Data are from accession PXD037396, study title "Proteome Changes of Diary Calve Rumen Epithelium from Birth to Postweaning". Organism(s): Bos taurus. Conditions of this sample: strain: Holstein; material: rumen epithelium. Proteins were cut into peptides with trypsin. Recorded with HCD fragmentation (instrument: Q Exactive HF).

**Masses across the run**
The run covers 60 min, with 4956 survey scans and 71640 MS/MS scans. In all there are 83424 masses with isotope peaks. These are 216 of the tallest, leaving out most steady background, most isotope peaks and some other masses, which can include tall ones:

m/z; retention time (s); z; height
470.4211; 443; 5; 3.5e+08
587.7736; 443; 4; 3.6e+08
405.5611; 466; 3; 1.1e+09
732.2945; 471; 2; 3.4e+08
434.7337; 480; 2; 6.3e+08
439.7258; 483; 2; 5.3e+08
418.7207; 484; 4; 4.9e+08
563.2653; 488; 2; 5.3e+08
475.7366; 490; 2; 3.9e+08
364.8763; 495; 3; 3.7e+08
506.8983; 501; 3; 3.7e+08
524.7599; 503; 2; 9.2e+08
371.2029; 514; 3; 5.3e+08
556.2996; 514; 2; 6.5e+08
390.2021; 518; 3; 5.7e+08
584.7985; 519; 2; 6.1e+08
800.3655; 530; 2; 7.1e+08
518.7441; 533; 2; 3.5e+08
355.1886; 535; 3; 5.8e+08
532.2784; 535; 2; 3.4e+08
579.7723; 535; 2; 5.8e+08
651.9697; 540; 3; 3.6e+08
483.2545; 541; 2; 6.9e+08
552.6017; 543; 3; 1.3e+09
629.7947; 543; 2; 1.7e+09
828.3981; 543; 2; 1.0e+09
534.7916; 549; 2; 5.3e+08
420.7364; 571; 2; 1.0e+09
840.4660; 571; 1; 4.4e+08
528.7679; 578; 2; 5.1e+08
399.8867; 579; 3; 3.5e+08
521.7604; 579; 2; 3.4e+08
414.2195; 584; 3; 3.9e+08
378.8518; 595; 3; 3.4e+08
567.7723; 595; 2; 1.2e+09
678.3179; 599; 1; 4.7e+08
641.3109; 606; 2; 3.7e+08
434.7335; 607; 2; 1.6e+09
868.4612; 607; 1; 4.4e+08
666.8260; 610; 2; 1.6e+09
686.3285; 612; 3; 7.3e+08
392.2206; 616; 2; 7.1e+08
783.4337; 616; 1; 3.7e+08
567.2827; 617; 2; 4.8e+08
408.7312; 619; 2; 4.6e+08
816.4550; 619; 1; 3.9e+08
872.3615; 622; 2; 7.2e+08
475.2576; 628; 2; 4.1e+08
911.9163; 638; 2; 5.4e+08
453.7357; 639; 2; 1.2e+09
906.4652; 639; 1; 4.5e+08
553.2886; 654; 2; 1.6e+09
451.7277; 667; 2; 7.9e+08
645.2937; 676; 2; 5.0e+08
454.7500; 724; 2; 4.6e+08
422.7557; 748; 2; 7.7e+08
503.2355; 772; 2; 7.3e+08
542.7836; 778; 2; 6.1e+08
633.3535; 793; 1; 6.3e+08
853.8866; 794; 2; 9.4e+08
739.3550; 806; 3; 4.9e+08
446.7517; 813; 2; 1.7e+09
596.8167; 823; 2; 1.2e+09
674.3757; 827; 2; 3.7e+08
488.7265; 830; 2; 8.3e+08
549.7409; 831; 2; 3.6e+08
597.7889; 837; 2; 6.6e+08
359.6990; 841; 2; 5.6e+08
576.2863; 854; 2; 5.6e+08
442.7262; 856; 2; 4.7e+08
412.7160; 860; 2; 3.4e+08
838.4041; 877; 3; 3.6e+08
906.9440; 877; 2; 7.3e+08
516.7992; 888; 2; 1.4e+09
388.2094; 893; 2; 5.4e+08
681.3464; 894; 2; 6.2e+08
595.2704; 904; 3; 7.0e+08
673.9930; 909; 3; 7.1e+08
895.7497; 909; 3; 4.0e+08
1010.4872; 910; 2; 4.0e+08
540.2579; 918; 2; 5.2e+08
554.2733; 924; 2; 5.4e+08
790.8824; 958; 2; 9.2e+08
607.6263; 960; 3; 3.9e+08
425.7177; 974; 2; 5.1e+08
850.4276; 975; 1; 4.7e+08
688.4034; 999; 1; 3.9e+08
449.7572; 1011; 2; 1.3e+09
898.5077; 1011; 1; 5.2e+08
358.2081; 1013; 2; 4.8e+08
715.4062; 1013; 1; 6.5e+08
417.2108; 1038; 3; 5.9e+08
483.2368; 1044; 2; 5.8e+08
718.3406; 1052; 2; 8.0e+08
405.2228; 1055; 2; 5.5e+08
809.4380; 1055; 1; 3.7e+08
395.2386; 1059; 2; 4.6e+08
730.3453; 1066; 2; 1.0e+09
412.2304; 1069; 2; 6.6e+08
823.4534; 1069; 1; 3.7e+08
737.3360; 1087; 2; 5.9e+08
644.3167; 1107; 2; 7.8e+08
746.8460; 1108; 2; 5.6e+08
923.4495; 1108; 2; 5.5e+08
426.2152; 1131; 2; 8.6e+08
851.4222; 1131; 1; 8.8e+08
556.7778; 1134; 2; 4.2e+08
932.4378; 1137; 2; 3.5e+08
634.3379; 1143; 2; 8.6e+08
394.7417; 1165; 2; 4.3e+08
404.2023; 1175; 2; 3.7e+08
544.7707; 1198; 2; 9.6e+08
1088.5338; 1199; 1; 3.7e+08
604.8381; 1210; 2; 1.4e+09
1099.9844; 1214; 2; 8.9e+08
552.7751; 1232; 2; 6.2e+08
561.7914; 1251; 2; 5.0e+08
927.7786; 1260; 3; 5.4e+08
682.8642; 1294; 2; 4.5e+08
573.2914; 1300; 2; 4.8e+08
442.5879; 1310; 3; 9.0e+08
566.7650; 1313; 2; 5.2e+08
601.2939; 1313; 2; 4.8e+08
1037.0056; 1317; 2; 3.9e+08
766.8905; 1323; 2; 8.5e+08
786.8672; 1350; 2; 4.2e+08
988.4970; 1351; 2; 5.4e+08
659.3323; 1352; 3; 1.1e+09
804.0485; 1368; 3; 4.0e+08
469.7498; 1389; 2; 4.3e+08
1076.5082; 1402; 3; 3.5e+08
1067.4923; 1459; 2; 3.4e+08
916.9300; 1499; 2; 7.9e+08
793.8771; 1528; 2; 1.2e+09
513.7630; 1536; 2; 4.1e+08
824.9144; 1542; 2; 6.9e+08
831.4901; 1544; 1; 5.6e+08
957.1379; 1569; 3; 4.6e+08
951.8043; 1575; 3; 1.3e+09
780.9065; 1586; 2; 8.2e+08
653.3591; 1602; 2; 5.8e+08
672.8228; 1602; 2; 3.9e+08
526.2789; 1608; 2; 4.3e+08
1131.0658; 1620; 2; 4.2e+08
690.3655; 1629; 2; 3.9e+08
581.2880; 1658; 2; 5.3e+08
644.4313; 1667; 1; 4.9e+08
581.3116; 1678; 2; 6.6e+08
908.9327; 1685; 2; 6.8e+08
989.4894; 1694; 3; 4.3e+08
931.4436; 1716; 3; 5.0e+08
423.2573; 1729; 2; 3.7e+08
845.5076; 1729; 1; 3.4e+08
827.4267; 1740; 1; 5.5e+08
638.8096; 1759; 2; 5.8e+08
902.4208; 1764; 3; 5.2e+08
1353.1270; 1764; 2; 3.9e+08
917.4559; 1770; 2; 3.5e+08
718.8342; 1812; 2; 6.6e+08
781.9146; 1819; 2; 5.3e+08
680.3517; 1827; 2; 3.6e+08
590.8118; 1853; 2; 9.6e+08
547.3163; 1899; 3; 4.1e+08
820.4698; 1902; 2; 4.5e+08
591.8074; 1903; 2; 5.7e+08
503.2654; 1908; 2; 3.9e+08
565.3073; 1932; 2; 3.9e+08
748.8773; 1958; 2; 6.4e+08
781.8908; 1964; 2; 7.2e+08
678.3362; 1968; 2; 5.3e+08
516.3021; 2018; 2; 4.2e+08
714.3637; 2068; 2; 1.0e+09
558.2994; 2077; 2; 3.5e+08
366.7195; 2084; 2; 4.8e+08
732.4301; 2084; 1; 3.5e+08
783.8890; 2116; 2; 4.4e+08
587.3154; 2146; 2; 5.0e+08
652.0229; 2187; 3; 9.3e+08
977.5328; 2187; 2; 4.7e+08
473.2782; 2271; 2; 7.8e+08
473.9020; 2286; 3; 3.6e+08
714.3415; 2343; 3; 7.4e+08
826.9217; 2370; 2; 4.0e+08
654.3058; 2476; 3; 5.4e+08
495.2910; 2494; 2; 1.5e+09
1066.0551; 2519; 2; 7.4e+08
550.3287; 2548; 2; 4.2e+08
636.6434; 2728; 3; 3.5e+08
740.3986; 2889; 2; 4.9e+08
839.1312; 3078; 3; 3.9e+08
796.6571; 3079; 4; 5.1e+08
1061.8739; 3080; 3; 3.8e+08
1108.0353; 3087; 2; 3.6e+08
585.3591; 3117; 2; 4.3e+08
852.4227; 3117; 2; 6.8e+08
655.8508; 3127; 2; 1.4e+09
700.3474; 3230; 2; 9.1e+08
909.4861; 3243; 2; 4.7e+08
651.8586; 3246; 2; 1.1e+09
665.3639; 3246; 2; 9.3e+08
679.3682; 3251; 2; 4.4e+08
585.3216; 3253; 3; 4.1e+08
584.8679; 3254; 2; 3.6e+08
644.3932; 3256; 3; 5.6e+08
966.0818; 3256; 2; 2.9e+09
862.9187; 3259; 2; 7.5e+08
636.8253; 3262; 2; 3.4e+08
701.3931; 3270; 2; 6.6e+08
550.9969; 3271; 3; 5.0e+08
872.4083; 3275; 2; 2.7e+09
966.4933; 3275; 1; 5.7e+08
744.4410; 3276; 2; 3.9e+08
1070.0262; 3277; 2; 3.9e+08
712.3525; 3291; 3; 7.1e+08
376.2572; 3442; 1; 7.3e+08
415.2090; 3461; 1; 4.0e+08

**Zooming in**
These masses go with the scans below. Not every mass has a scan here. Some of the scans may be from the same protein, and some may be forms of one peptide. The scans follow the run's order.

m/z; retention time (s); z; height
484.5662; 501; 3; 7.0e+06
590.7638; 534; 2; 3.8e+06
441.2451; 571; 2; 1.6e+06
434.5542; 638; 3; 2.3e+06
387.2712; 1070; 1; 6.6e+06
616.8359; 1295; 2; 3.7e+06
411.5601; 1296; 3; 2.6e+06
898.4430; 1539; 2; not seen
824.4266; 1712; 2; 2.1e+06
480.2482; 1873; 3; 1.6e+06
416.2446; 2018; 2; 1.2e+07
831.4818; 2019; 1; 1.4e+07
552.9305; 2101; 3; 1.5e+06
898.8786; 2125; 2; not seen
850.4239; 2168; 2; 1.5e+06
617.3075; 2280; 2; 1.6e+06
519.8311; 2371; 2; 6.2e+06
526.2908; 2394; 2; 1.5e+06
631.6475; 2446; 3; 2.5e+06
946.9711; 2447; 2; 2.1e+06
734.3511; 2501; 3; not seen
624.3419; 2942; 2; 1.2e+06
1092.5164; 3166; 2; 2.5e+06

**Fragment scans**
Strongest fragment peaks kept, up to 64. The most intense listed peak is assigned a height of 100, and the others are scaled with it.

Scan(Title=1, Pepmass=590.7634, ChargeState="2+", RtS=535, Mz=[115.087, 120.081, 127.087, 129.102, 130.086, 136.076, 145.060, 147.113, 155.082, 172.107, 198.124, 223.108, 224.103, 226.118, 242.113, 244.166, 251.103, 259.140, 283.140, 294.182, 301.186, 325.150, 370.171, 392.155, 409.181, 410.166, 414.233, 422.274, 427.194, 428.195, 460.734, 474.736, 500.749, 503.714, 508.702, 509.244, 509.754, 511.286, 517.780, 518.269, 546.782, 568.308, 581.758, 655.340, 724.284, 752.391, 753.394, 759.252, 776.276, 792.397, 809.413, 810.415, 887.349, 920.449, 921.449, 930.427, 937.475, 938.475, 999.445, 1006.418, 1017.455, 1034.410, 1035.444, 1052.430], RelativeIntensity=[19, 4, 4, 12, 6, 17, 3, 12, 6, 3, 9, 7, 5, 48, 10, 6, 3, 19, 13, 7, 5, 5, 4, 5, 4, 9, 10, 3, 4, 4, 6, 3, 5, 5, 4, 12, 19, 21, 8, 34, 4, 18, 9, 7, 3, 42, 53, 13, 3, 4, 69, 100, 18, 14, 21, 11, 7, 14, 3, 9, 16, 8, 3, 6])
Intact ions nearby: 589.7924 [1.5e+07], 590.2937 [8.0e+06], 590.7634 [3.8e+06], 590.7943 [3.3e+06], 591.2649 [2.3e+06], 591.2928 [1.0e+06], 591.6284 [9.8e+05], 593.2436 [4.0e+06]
Top candidate: YSGQEGDKFK with a sodium ion in place of a proton (+21.982 Da); the site is not settled
Match confidence: high, 90%
Protein: Protein S100-A2 (S100A2, P10462)
Labelled peaks: 120.081 [imm(F)]; 129.102 [y1-H2O]; 130.086 [y1-NH3]; 136.076 [imm(Y)]; 147.113 [y1]; 223.108 [a2]; 251.103 [b2]; 294.182 [y2]; 422.274 [y3]; 428.195 [y7-H2O++]; 508.702 [b9-H2O++]; 581.758 [p-H2O++]; 759.252 [b7]; 887.349 [b8]; 930.427 [y8]; 999.445 [y9-H2O]; 1006.418 [a9]; 1017.455 [y9]; 1034.410 [b9]

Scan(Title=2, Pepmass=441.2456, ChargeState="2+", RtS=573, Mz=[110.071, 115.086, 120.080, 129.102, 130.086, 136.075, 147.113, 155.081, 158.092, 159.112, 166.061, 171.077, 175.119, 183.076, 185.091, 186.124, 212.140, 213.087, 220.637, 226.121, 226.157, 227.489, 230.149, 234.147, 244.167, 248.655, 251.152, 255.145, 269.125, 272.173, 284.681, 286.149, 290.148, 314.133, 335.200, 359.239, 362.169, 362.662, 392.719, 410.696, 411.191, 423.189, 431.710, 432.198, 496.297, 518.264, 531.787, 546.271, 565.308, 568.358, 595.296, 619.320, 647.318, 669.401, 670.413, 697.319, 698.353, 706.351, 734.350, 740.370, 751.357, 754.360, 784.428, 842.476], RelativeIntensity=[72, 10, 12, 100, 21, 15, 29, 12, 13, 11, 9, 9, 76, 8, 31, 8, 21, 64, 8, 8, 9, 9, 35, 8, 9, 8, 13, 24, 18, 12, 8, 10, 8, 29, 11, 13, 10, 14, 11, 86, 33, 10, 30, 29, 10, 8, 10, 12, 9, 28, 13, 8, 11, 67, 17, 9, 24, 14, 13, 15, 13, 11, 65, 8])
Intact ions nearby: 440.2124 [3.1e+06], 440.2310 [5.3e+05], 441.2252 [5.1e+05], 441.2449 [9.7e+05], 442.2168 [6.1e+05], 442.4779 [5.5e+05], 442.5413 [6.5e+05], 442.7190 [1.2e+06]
Top candidate: PDTKPAPR
Match confidence: very high, 99%
Protein: Tenascin XB (TNXB, A0AAA9RSG2)
Labelled peaks: 158.092 [y1-NH3]; 175.119 [y1]; 185.091 [a2]; 213.087 [b2]; 220.637 [y4++]; 255.145 [y2-NH3]; 272.173 [y2]; 284.681 [y5++]; 314.133 [b3]; 335.200 [y6++]; 392.719 [y7++]; 568.358 [y5]; 669.401 [y6]; 784.428 [y7]

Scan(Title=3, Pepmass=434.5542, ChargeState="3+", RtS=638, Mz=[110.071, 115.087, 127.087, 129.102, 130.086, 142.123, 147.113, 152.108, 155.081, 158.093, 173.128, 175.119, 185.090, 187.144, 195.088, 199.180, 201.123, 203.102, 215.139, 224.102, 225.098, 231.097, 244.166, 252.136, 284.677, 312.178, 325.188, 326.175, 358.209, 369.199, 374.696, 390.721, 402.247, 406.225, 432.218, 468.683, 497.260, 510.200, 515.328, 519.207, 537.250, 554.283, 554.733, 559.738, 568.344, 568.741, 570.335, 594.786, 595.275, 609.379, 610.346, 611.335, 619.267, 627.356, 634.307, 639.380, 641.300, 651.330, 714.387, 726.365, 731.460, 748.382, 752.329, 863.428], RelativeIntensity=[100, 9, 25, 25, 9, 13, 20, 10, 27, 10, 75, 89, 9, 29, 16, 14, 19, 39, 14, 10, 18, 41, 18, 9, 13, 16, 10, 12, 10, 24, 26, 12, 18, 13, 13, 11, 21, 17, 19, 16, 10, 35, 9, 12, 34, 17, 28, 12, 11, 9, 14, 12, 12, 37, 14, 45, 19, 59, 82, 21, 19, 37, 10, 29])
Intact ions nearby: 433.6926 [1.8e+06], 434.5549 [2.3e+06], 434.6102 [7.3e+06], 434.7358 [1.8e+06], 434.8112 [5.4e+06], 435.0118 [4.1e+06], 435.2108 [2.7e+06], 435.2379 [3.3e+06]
Top candidate: LTSHHDWIHR
Match confidence: very high, 99%
Protein: tryptase (PRSS27, F1N7F5)
Labelled peaks: 110.071 [imm(H)]; 158.093 [y1-NH3]; 175.119 [y1]; 187.144 [a2]; 215.139 [b2]; 312.178 [y2]; 432.218 [y6++]; 594.786 [y9++]; 611.335 [y4]; 651.330 [p++]; 726.365 [y5]; 863.428 [y6]

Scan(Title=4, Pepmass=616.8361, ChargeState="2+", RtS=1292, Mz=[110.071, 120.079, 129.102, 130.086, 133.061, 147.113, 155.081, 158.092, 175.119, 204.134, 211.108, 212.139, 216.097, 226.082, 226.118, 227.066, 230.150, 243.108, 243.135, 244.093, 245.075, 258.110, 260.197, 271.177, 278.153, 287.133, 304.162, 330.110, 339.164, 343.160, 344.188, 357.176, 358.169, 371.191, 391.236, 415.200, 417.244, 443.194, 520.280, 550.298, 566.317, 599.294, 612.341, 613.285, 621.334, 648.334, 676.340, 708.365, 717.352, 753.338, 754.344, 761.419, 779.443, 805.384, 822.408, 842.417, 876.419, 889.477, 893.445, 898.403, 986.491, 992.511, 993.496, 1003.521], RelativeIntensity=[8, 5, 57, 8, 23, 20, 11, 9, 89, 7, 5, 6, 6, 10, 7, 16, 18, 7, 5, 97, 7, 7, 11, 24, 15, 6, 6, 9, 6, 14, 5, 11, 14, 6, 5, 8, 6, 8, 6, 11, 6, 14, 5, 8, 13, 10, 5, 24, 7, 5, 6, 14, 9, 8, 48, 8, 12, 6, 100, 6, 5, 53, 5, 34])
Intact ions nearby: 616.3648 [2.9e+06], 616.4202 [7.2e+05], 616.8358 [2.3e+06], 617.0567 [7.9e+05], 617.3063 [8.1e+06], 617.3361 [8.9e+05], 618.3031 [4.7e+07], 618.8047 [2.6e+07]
Top candidate: TKNQLQEIMK
Match confidence: very high, 99%
Protein: Annexin A8 (ANXA8, Q95L54)
Labelled peaks: 129.102 [y1-H2O]; 130.086 [y1-NH3]; 147.113 [y1]; 212.139 [b2-H2O]; 230.150 [b2]; 278.153 [y2]; 344.188 [b3]; 391.236 [y3]; 520.280 [y4]; 566.317 [y9++]; 648.334 [y5]; 761.419 [y6]; 889.477 [y7]; 986.491 [y8-NH3]; 1003.521 [y8]

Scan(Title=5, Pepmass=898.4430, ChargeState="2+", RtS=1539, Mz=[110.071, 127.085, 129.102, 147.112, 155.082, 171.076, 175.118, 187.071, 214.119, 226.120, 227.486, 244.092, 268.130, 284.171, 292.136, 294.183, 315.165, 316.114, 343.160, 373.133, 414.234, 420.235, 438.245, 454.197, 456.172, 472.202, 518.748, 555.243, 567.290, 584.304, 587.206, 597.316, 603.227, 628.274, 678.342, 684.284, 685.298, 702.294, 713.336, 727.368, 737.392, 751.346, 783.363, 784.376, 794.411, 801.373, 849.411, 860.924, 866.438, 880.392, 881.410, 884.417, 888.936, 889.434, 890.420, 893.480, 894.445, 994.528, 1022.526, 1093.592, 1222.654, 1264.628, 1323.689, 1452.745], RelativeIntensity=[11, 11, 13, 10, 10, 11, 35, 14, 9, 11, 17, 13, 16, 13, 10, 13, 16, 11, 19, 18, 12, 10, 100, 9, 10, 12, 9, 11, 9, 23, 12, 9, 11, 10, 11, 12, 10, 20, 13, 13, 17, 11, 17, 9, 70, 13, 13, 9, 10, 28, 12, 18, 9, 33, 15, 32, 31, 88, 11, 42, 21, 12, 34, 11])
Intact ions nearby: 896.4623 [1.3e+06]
Top candidate: VGGEETEVTVGGLEPGHK via the M+1 peak
Match confidence: very high, 99%
Protein: Tenascin XB (TNXB, A0AAA9RSG2)
Labelled peaks: 110.071 [imm(H)]; 127.085 [int PG-CO]; 129.102 [a2]; 147.112 [y1]; 155.082 [int PG]; 187.071 [int GE]; 214.119 [b3]; 244.092 [int GGE]; 284.171 [y2]; 315.165 [a4]; 316.114 [int GEE]; 343.160 [b4]; 373.133 [int GGEE]; 420.235 [y4-H2O]; 438.245 [y4]; 454.197 [b5-H2O]; 472.202 [b5]; 555.243 [b6-H2O]; 567.290 [y5]; 684.284 [b7-H2O]; 702.294 [b7]; 737.392 [y7]; 794.411 [y8]; 888.936 [p-H2O++]; 889.434 [p-NH3++]; 893.480 [y9]; 994.528 [y10]; 1093.592 [y11]; 1222.654 [y12]; 1323.689 [y13]; 1452.745 [y14]

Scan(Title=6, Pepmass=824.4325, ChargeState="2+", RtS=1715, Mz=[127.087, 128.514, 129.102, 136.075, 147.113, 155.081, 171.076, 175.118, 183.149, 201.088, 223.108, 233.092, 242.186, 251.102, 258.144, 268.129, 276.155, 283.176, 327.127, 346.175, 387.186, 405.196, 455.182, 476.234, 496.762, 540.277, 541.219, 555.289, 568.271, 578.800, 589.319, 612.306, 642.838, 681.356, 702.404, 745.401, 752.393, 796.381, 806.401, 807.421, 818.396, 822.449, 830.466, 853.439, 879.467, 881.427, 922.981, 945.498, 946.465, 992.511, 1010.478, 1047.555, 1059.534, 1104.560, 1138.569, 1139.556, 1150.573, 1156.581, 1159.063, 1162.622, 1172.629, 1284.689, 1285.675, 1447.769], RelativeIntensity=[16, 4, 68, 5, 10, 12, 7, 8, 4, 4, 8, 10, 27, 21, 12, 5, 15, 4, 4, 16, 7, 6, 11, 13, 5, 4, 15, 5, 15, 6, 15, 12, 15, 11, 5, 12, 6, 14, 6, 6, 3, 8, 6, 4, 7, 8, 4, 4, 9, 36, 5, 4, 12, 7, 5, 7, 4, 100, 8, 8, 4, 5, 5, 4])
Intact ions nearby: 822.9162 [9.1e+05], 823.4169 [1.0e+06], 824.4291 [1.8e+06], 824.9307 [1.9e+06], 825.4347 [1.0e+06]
Top candidate: YSLKPNDQILAEEK
Match confidence: very high, 99%
Protein: Adenosine kinase (ADK, A0AAA9RZ79)
Labelled peaks: 129.102 [y1-H2O]; 136.075 [imm(Y)]; 147.113 [y1]; 201.088 [int AE]; 223.108 [a2]; 233.092 [b2-H2O]; 242.186 [int LK]; 251.102 [b2]; 258.144 [y2-H2O]; 276.155 [y2]; 327.127 [int PND]; 346.175 [b3-H2O]; 387.186 [y3-H2O]; 405.196 [y3]; 476.234 [y4]; 568.271 [int PNDQI]; 578.800 [y10++]; 589.319 [y5]; 642.838 [y11++]; 681.356 [int PNDQIL]; 702.404 [y6]; 818.396 [b7]; 830.466 [y7]; 945.498 [y8]; 946.465 [b8]; 1059.534 [b9]; 1138.569 [y10-H2O]; 1139.556 [y10-NH3]; 1156.581 [y10]; 1172.629 [b10]; 1284.689 [y11]

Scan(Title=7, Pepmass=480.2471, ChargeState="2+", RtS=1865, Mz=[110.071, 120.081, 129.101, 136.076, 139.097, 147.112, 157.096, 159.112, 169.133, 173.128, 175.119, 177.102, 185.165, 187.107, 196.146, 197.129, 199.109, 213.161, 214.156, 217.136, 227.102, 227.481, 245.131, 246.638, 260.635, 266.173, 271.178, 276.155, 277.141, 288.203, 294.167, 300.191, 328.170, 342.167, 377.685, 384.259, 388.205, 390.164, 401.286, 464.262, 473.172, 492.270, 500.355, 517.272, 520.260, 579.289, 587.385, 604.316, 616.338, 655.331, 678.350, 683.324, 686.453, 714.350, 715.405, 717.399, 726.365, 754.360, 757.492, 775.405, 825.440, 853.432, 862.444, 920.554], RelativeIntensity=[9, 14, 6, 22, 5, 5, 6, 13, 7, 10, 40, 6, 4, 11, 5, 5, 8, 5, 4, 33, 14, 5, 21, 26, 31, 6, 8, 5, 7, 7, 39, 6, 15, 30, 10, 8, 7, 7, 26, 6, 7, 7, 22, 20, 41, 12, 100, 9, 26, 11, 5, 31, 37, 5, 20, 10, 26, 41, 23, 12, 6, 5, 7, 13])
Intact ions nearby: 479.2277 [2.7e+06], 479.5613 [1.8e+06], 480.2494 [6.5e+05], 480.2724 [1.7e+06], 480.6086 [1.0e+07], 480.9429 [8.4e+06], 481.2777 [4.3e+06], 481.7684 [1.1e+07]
Top candidate: unassigned
A peptide near this m/z would explain some peaks: RHPEYAVSVLLR (3+, m/z 480.61): 175.119 [y1]; 288.203 [y2]; 294.167 [b2]; 401.286 [y3]; 500.355 [y4]; 520.260 [b4]; 587.385 [y5]; 683.324 [b5]; 686.453 [y6]; 754.360 [b6]; 757.492 [y7]; 853.432 [b7]; 920.554 [y8]

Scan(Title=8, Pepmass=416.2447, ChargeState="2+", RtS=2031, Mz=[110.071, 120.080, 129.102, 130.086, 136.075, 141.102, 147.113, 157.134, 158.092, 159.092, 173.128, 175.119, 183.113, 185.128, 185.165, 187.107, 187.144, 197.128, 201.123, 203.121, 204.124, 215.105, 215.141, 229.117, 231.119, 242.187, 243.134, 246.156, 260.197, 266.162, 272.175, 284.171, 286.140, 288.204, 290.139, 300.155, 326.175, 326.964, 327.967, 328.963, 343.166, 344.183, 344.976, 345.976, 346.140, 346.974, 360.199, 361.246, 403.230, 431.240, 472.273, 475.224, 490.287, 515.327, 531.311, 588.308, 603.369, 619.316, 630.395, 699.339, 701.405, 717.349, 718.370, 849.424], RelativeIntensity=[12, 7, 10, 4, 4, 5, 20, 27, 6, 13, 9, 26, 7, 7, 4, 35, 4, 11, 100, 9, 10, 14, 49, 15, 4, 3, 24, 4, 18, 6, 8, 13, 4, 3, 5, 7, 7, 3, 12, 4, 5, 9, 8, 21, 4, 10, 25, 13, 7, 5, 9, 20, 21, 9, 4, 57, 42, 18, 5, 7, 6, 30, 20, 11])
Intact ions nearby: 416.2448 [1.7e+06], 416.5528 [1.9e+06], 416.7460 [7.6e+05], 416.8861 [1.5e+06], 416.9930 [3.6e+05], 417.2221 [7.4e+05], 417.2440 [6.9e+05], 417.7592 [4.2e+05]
Top candidate: DLIETLK
Match confidence: very high, 98%
Protein: Annexin A8 (ANXA8, Q95L54)
Labelled peaks: 129.102 [y1-H2O]; 130.086 [y1-NH3]; 147.113 [y1]; 201.123 [a2]; 229.117 [b2]; 242.187 [y2-H2O]; 260.197 [y2]; 344.183 [int IET]; 361.246 [y3]; 472.273 [y4-H2O]; 490.287 [y4]; 603.369 [y5]
Likely also present: ALDVMVSTFHK (3+, m/z 416.55): 185.128 [b2]; 284.171 [y2]; 300.155 [b3]; 431.240 [y3]; 619.316 [y5]; 849.424 [y7]

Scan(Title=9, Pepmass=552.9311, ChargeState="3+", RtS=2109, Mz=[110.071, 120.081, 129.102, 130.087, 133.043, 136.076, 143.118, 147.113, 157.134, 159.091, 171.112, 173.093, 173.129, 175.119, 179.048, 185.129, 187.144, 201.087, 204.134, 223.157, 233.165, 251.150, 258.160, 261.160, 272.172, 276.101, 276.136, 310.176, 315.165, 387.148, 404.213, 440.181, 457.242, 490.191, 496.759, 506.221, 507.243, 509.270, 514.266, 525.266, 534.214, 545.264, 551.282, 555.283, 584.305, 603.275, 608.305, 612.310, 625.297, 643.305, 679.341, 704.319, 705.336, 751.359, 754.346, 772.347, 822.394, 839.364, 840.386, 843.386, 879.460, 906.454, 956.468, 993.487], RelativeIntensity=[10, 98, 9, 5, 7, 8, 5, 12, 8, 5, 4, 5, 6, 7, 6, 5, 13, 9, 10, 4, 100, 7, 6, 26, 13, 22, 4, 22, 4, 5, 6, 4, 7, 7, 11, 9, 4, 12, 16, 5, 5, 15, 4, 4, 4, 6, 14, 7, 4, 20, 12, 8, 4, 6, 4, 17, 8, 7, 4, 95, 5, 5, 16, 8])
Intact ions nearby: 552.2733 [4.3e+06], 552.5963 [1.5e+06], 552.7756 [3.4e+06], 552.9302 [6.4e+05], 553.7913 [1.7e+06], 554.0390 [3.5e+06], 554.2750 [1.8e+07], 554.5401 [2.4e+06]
Top candidate: TIKDDMLC[Carbamidomethyl]AGFAEGK via the M+1 peak
Match confidence: very high, 99%
Protein: tryptase (PRSS27, F1N7F5)
Labelled peaks: 120.081 [imm(F)]; 129.102 [y1-H2O]; 130.087 [y1-NH3]; 133.043 [imm(C(cam))]; 147.113 [y1]; 187.144 [a2]; 204.134 [y2]; 276.136 [int AGF]; 315.165 [y3-H2O]; 404.213 [y4]; 551.282 [y5]; 608.305 [y6]; 679.341 [y7]; 839.364 [y8]

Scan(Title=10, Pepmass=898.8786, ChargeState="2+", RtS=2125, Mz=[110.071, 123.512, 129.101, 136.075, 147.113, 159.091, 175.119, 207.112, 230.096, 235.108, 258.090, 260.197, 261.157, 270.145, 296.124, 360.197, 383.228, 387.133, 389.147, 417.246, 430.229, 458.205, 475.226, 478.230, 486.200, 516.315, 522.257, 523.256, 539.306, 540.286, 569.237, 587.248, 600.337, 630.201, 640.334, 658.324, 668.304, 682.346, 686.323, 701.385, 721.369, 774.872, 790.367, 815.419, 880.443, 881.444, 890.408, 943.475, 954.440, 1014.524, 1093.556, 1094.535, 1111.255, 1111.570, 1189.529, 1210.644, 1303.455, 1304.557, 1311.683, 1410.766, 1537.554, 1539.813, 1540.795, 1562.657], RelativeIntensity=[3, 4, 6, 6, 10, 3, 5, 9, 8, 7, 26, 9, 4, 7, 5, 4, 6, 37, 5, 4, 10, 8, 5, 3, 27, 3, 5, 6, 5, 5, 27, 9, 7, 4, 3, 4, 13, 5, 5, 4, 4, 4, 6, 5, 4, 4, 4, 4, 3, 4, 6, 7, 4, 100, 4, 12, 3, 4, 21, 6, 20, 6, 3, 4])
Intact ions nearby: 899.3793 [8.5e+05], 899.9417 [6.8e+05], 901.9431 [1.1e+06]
Top candidate: AYEEDYGSNLEEDIK, carrying a sodium ion in place of a proton (+21.982 Da) at an undetermined site
Match confidence: low, 40%
Protein: Annexin A8 (ANXA8, Q95L54), if the peptide is right
Labelled peaks: 129.101 [y1-H2O]; 136.075 [imm(Y)]; 147.113 [y1]; 207.112 [a2]; 235.108 [b2]; 260.197 [y2]; 1189.529 [y10]; 1304.557 [y11]; 1537.554 [b13]; 1562.657 [y13]

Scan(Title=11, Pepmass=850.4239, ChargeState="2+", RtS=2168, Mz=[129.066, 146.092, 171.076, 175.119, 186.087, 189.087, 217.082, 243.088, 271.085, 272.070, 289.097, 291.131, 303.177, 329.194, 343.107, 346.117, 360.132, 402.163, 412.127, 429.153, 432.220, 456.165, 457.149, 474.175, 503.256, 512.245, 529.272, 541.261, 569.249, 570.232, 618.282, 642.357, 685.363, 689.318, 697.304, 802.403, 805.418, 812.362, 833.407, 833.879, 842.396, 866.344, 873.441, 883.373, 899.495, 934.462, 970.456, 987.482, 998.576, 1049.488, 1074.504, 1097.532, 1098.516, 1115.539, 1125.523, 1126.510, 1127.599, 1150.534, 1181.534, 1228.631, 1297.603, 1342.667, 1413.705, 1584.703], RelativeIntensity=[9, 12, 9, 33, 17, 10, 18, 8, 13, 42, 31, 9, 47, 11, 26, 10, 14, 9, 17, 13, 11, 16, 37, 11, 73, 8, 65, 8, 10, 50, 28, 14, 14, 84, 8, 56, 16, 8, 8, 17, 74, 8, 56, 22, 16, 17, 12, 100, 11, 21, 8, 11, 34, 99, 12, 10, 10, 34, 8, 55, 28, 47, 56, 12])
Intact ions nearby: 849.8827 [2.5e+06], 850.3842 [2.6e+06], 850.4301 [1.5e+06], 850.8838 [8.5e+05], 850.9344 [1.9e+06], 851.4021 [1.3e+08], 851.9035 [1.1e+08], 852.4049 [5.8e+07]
Top candidate: VGGEETEVTIGGLEPGR
Match confidence: high, 90%
Protein: Tenascin XB (TNXB, A0AAA9RSG2)
Labelled peaks: 175.119 [y1]; 329.194 [y3]; 685.363 [y7]; 899.495 [y9]; 1127.599 [y11]
Likely also present: QC[Carbamidomethyl]ANLQNAIADAEQR (2+, m/z 851.40): 289.097 [b2]; 303.177 [y2]; 360.132 [b3]; 432.220 [y3]; 474.175 [b4]; 503.256 [y4]; 618.282 [y5]; 689.318 [y6]; 802.403 [y7]; 873.441 [y8]; 987.482 [y9]; 1115.539 [y10]; 1228.631 [y11]; 1342.667 [y12]; 1413.705 [y13]

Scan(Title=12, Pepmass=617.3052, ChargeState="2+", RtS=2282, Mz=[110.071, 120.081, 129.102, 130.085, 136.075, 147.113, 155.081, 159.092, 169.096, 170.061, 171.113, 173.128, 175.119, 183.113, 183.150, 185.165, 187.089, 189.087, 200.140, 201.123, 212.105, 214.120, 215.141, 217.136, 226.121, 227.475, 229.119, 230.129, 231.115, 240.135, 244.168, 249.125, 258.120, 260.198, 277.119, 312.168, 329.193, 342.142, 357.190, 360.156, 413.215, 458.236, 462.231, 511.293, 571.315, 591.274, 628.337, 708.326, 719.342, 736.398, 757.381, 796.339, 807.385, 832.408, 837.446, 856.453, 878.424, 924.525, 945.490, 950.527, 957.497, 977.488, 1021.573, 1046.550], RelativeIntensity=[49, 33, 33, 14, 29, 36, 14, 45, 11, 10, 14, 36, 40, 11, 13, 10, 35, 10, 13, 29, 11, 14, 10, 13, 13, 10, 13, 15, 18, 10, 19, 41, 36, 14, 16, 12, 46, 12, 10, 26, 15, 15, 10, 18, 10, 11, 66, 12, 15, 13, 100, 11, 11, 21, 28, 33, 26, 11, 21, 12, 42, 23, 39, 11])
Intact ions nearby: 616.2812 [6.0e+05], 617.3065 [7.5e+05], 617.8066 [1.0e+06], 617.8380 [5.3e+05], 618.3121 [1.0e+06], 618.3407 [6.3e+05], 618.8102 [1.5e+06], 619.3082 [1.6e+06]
Top candidate: EFTVEGLEPGR
Match confidence: very high, 99%
Protein: Tenascin XB (TNXB, A0AAA9RSG2)
Labelled peaks: 120.081 [imm(F)]; 175.119 [y1]; 249.125 [a2]; 277.119 [b2]; 312.168 [y3-NH3]; 329.193 [y3]; 360.156 [b3-H2O]; 458.236 [y4]; 571.315 [y5]; 628.337 [y6]; 757.381 [y7]; 856.453 [y8]; 957.497 [y9]
Likely also present: AWVAVMTEAEK (2+, m/z 617.81): 147.113 [y1]; 357.190 [b3]; 708.326 [y6]; 807.385 [y7]; 878.424 [y8]

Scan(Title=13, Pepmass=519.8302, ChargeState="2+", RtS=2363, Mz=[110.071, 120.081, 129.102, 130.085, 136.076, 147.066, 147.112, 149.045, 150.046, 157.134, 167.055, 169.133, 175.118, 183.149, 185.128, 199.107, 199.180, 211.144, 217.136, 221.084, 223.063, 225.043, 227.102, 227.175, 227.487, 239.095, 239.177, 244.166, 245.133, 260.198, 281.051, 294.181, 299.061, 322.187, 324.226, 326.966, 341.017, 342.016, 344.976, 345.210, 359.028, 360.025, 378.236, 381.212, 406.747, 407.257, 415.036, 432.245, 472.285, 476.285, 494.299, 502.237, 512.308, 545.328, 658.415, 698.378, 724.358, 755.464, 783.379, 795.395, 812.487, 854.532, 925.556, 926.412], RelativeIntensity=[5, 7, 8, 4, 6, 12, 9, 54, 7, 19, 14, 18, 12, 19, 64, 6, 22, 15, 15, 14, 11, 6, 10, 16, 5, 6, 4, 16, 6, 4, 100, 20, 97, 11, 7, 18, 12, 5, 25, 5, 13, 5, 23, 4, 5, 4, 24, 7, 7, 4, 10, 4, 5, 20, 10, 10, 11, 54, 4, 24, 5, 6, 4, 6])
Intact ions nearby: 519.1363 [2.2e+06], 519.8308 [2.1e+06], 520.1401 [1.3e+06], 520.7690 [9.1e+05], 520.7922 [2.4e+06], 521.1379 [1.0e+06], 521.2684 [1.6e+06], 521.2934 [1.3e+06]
Top candidate: LAVPIISTPK
Match confidence: very high, 99%
Protein: tryptase (PRSS27, F1N7F5)
Labelled peaks: 129.102 [y1-H2O]; 130.085 [y1-NH3]; 147.112 [y1]; 157.134 [a2]; 185.128 [b2]; 244.166 [y2]; 324.226 [int PII]; 345.210 [y3]; 378.236 [y7++]; 432.245 [y4]; 512.308 [int PIIST]; 545.328 [y5]; 658.415 [y6]; 755.464 [y7]; 854.532 [y8]

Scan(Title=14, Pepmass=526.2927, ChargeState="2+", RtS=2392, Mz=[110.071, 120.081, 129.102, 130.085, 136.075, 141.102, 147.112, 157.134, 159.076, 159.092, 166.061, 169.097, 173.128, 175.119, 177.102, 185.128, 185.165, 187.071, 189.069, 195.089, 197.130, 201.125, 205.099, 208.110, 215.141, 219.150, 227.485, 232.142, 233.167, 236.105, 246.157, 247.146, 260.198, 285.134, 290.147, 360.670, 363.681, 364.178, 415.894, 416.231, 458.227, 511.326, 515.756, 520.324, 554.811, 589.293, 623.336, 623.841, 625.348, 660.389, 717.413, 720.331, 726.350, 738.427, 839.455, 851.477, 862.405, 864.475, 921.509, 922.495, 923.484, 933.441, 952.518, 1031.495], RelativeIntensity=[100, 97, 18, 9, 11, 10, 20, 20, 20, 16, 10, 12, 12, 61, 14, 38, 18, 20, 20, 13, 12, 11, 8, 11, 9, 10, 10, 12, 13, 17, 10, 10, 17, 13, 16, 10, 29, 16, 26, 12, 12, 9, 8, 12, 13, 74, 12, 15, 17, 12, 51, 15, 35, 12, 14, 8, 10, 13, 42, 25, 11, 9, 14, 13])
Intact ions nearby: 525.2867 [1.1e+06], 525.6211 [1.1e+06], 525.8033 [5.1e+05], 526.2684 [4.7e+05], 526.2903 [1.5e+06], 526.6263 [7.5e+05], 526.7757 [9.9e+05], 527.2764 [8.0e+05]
Top candidate: VLLHGLEDR
Match confidence: high, 90%
Protein: Selenocysteine-specific elongation factor (EEFSEC, A0AAA9TPD5)
Labelled peaks: 110.071 [imm(H)]; 175.119 [y1]; 185.165 [a2]; 290.147 [y2]; 363.681 [y6++]; 520.324 [b5]; 589.293 [y5]; 726.350 [y6]; 952.518 [y8]

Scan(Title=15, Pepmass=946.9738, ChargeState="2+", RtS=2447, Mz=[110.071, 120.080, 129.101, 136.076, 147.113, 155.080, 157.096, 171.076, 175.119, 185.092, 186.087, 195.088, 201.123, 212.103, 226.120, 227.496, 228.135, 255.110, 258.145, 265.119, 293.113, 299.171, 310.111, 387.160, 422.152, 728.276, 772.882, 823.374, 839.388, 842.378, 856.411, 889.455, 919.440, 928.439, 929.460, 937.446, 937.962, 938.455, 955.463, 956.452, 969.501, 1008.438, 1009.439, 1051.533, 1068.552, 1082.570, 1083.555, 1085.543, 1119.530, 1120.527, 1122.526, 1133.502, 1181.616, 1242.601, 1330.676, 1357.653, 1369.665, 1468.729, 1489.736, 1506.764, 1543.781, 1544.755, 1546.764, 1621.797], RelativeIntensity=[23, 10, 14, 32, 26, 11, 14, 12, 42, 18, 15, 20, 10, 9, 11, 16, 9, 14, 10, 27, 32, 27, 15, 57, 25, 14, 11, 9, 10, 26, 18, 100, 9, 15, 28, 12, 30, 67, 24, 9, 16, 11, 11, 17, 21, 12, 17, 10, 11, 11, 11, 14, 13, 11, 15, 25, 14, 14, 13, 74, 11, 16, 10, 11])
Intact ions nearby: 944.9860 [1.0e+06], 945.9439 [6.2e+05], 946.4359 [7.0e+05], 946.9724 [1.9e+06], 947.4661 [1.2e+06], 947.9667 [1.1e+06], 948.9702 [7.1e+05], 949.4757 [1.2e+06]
Top candidate: DRDPNNLLISC[Carbamidomethyl]AVSYR
Match confidence: very high, 99%
Protein: Tenascin XB (TNXB, A0AAA9RSG2)
Labelled peaks: 136.076 [imm(Y)]; 175.119 [y1]; 201.123 [int IS]; 212.103 [int PN]; 228.135 [int NL]; 255.110 [b2-NH3]; 258.145 [int AVS]; 387.160 [b3]; 842.378 [y7]; 889.455 [y15++]; 937.446 [y8-H2O]; 937.962 [p-H2O++]; 938.455 [b8]; 955.463 [y8]; 1051.533 [b9]; 1068.552 [y9]; 1181.616 [y10]; 1369.665 [b12]; 1468.729 [b13]; 1489.736 [y13-NH3]; 1506.764 [y13]; 1621.797 [y14]

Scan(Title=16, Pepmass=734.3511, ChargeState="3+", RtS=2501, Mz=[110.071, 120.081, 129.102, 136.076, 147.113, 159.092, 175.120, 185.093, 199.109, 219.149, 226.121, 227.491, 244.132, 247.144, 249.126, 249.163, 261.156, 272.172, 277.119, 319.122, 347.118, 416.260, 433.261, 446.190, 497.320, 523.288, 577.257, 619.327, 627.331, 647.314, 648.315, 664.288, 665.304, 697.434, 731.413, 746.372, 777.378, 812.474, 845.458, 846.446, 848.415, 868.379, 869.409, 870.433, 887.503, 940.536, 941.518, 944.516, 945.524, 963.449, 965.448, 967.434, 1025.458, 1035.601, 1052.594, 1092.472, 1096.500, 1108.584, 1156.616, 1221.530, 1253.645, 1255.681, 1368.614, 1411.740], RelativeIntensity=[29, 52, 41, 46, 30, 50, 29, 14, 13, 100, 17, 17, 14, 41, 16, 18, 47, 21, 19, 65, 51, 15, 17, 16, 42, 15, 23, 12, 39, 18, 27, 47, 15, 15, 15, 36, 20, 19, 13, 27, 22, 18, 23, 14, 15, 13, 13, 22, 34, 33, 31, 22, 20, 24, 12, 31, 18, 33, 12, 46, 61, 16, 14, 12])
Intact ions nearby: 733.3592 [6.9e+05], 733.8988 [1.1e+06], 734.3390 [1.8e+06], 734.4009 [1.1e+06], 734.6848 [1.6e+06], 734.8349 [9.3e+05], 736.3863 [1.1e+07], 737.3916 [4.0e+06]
Top candidate: C[Carbamidomethyl]WVTGWGTPSEQDSLPKPR
Match confidence: very high, 99%
Protein: tryptase (PRSS27, F1N7F5)
Labelled peaks: 159.092 [imm(W)]; 175.120 [y1]; 249.163 [y4++]; 272.172 [y2]; 319.122 [a2]; 347.118 [b2]; 446.190 [b3]; 497.320 [y4]; 627.331 [y11++]; 697.434 [y6]; 812.474 [y7]; 940.536 [y8]; 965.448 [b17++]; 1156.616 [y10]; 1253.645 [y11]; 1411.740 [y13]
Likely also present: VFEEDALSWEDK (2+, m/z 734.33): 147.113 [y1]; 247.144 [b2]; 777.378 [y6]; 848.415 [y7]; 963.449 [y8]; 1221.530 [y10]

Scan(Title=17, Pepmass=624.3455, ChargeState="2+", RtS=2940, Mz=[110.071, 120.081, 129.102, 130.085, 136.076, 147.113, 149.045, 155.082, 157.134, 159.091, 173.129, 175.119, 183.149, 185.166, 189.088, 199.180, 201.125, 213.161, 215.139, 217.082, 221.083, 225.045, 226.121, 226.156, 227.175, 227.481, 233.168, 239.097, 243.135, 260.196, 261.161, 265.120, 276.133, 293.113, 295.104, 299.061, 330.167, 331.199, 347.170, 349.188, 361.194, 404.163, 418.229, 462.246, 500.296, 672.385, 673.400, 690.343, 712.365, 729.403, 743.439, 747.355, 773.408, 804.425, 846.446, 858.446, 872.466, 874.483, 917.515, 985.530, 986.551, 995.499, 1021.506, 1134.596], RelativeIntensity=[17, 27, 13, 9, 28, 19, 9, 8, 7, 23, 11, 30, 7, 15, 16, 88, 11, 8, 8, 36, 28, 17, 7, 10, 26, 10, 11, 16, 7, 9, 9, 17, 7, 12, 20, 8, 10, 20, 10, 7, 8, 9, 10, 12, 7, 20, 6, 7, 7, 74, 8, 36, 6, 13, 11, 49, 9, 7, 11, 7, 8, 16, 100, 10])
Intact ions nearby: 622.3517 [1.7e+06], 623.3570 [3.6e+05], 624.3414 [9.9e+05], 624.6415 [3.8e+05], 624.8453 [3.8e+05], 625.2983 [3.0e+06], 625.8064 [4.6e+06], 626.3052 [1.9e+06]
Top candidate: LIYEGPLTWR
Match confidence: very high, 99%
Protein: Rho guanine nucleotide exchange factor 1 (ARHGEF1, A0AAA9TE39)
Labelled peaks: 136.076 [imm(Y)]; 155.082 [int GP]; 159.091 [imm(W)]; 175.119 [y1]; 199.180 [a2]; 215.139 [int LT]; 227.175 [b2]; 265.120 [int YE-CO]; 293.113 [int YE]; 361.194 [y2]; 462.246 [y3]; 672.385 [y5]; 729.403 [y6]; 858.446 [y7]; 1021.506 [y8]; 1134.596 [y9]

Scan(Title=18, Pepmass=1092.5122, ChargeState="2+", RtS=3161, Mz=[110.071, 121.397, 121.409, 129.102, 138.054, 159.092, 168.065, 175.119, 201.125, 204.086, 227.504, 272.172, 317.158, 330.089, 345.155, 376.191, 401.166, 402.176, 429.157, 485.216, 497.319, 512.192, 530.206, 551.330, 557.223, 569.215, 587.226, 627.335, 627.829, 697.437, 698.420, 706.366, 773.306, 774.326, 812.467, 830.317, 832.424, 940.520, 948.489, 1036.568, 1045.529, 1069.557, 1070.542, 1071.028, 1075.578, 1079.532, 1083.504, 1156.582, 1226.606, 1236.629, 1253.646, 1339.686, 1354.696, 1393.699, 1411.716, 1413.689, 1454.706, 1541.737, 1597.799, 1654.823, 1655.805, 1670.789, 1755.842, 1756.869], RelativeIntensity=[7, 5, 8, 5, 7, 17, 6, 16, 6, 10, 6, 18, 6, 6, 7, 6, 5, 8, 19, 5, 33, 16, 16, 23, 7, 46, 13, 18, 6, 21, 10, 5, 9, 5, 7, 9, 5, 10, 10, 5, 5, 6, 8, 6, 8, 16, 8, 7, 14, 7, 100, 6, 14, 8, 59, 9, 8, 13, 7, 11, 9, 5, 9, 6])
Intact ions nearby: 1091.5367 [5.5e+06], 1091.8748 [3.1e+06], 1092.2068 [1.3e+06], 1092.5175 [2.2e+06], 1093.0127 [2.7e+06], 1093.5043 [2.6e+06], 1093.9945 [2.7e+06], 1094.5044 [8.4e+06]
Compared with scan 16, this peptide measures about 17.02 Da lighter. Shared peaks include that scan's y2, y4, y6, y7, y8, y11, y11++ and y13. Moved by the same mass: that scan's b2 to 330.089.
Top candidate: C[Pyro-carbamidomethyl]WVTGWGTPSEQDSLPKPR
Match confidence: moderate, 75%
Protein: tryptase (PRSS27, F1N7F5), if the peptide is right
Labelled peaks: 159.092 [imm(W)]; 175.119 [y1]; 201.125 [int VT]; 272.172 [y2]; 330.089 [b2]; 345.155 [int TGW]; 401.166 [a3]; 402.176 [int TGWG]; 429.157 [b3]; 497.319 [y4]; 512.192 [b4-H2O]; 530.206 [b4]; 557.223 [int PSEQD]; 569.215 [b5-H2O]; 587.226 [b5]; 627.335 [y11++]; 697.437 [y6]; 706.366 [y13++]; 773.306 [b6]; 812.467 [y7]; 830.317 [b7]; 940.520 [y8]; 1069.557 [y9]; 1083.504 [p-H2O++]; 1156.582 [y10]; 1236.629 [y11-NH3]; 1253.646 [y11]; 1354.696 [y12]; 1393.699 [y13-H2O]; 1411.716 [y13]; 1597.799 [y14]; 1654.823 [y15]; 1755.842 [y16]

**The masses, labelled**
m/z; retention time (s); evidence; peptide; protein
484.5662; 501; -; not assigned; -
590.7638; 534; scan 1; YSGQEGDKFK + a sodium ion in place of a proton (+21.982 Da) (site open); S100A2
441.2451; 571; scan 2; PDTKPAPR; TNXB
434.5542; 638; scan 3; LTSHHDWIHR; PRSS27
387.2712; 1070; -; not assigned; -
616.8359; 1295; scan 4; TKNQLQEIMK; ANXA8
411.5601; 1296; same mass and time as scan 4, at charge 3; TKNQLQEIMK; ANXA8
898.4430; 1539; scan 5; VGGEETEVTVGGLEPGHK via the M+1 peak; TNXB
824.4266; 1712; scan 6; YSLKPNDQILAEEK; ADK
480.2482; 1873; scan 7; not assigned; -
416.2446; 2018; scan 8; DLIETLK; ANXA8
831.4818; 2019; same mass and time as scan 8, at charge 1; DLIETLK; ANXA8
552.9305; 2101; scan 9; TIKDDMLC[Carbamidomethyl]AGFAEGK via the M+1 peak; PRSS27
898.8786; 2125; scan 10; AYEEDYGSNLEEDIK plus a sodium ion in place of a proton (+21.982 Da), site not determined (only a guess); ANXA8, if the peptide is right
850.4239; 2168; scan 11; VGGEETEVTIGGLEPGR; TNXB
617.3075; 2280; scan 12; EFTVEGLEPGR; TNXB
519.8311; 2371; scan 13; LAVPIISTPK; PRSS27
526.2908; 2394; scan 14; VLLHGLEDR; EEFSEC
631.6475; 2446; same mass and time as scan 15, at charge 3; DRDPNNLLISC[Carbamidomethyl]AVSYR; TNXB
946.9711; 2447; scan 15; DRDPNNLLISC[Carbamidomethyl]AVSYR; TNXB
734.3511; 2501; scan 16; C[Carbamidomethyl]WVTGWGTPSEQDSLPKPR; PRSS27
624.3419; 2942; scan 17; LIYEGPLTWR; ARHGEF1
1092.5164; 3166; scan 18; C[Pyro-carbamidomethyl]WVTGWGTPSEQDSLPKPR (uncertain); PRSS27, if the peptide is right

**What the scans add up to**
- Scans 2, 5, 11, 12 and 15: 5 peptides of Tenascin XB (TNXB, A0AAA9RSG2). These scans cover residues 3005-3021, 3339-3356, 3477-3484, 3630-3640 and 4300-4315 of its 4372 residues.
- Scans 3, 9, 13 and 16: 4 peptides of tryptase (PRSS27, F1N7F5). These scans cover residues 159-177, 182-191, 208-222 and 266-275 of its 311 residues. Scan 18 may belong here too.
- Scans 4 and 8: 2 peptides of Annexin A8 (ANXA8, Q95L54). These scans cover residues 70-76 and 124-133 of its 327 residues. Scan 10 may belong here too.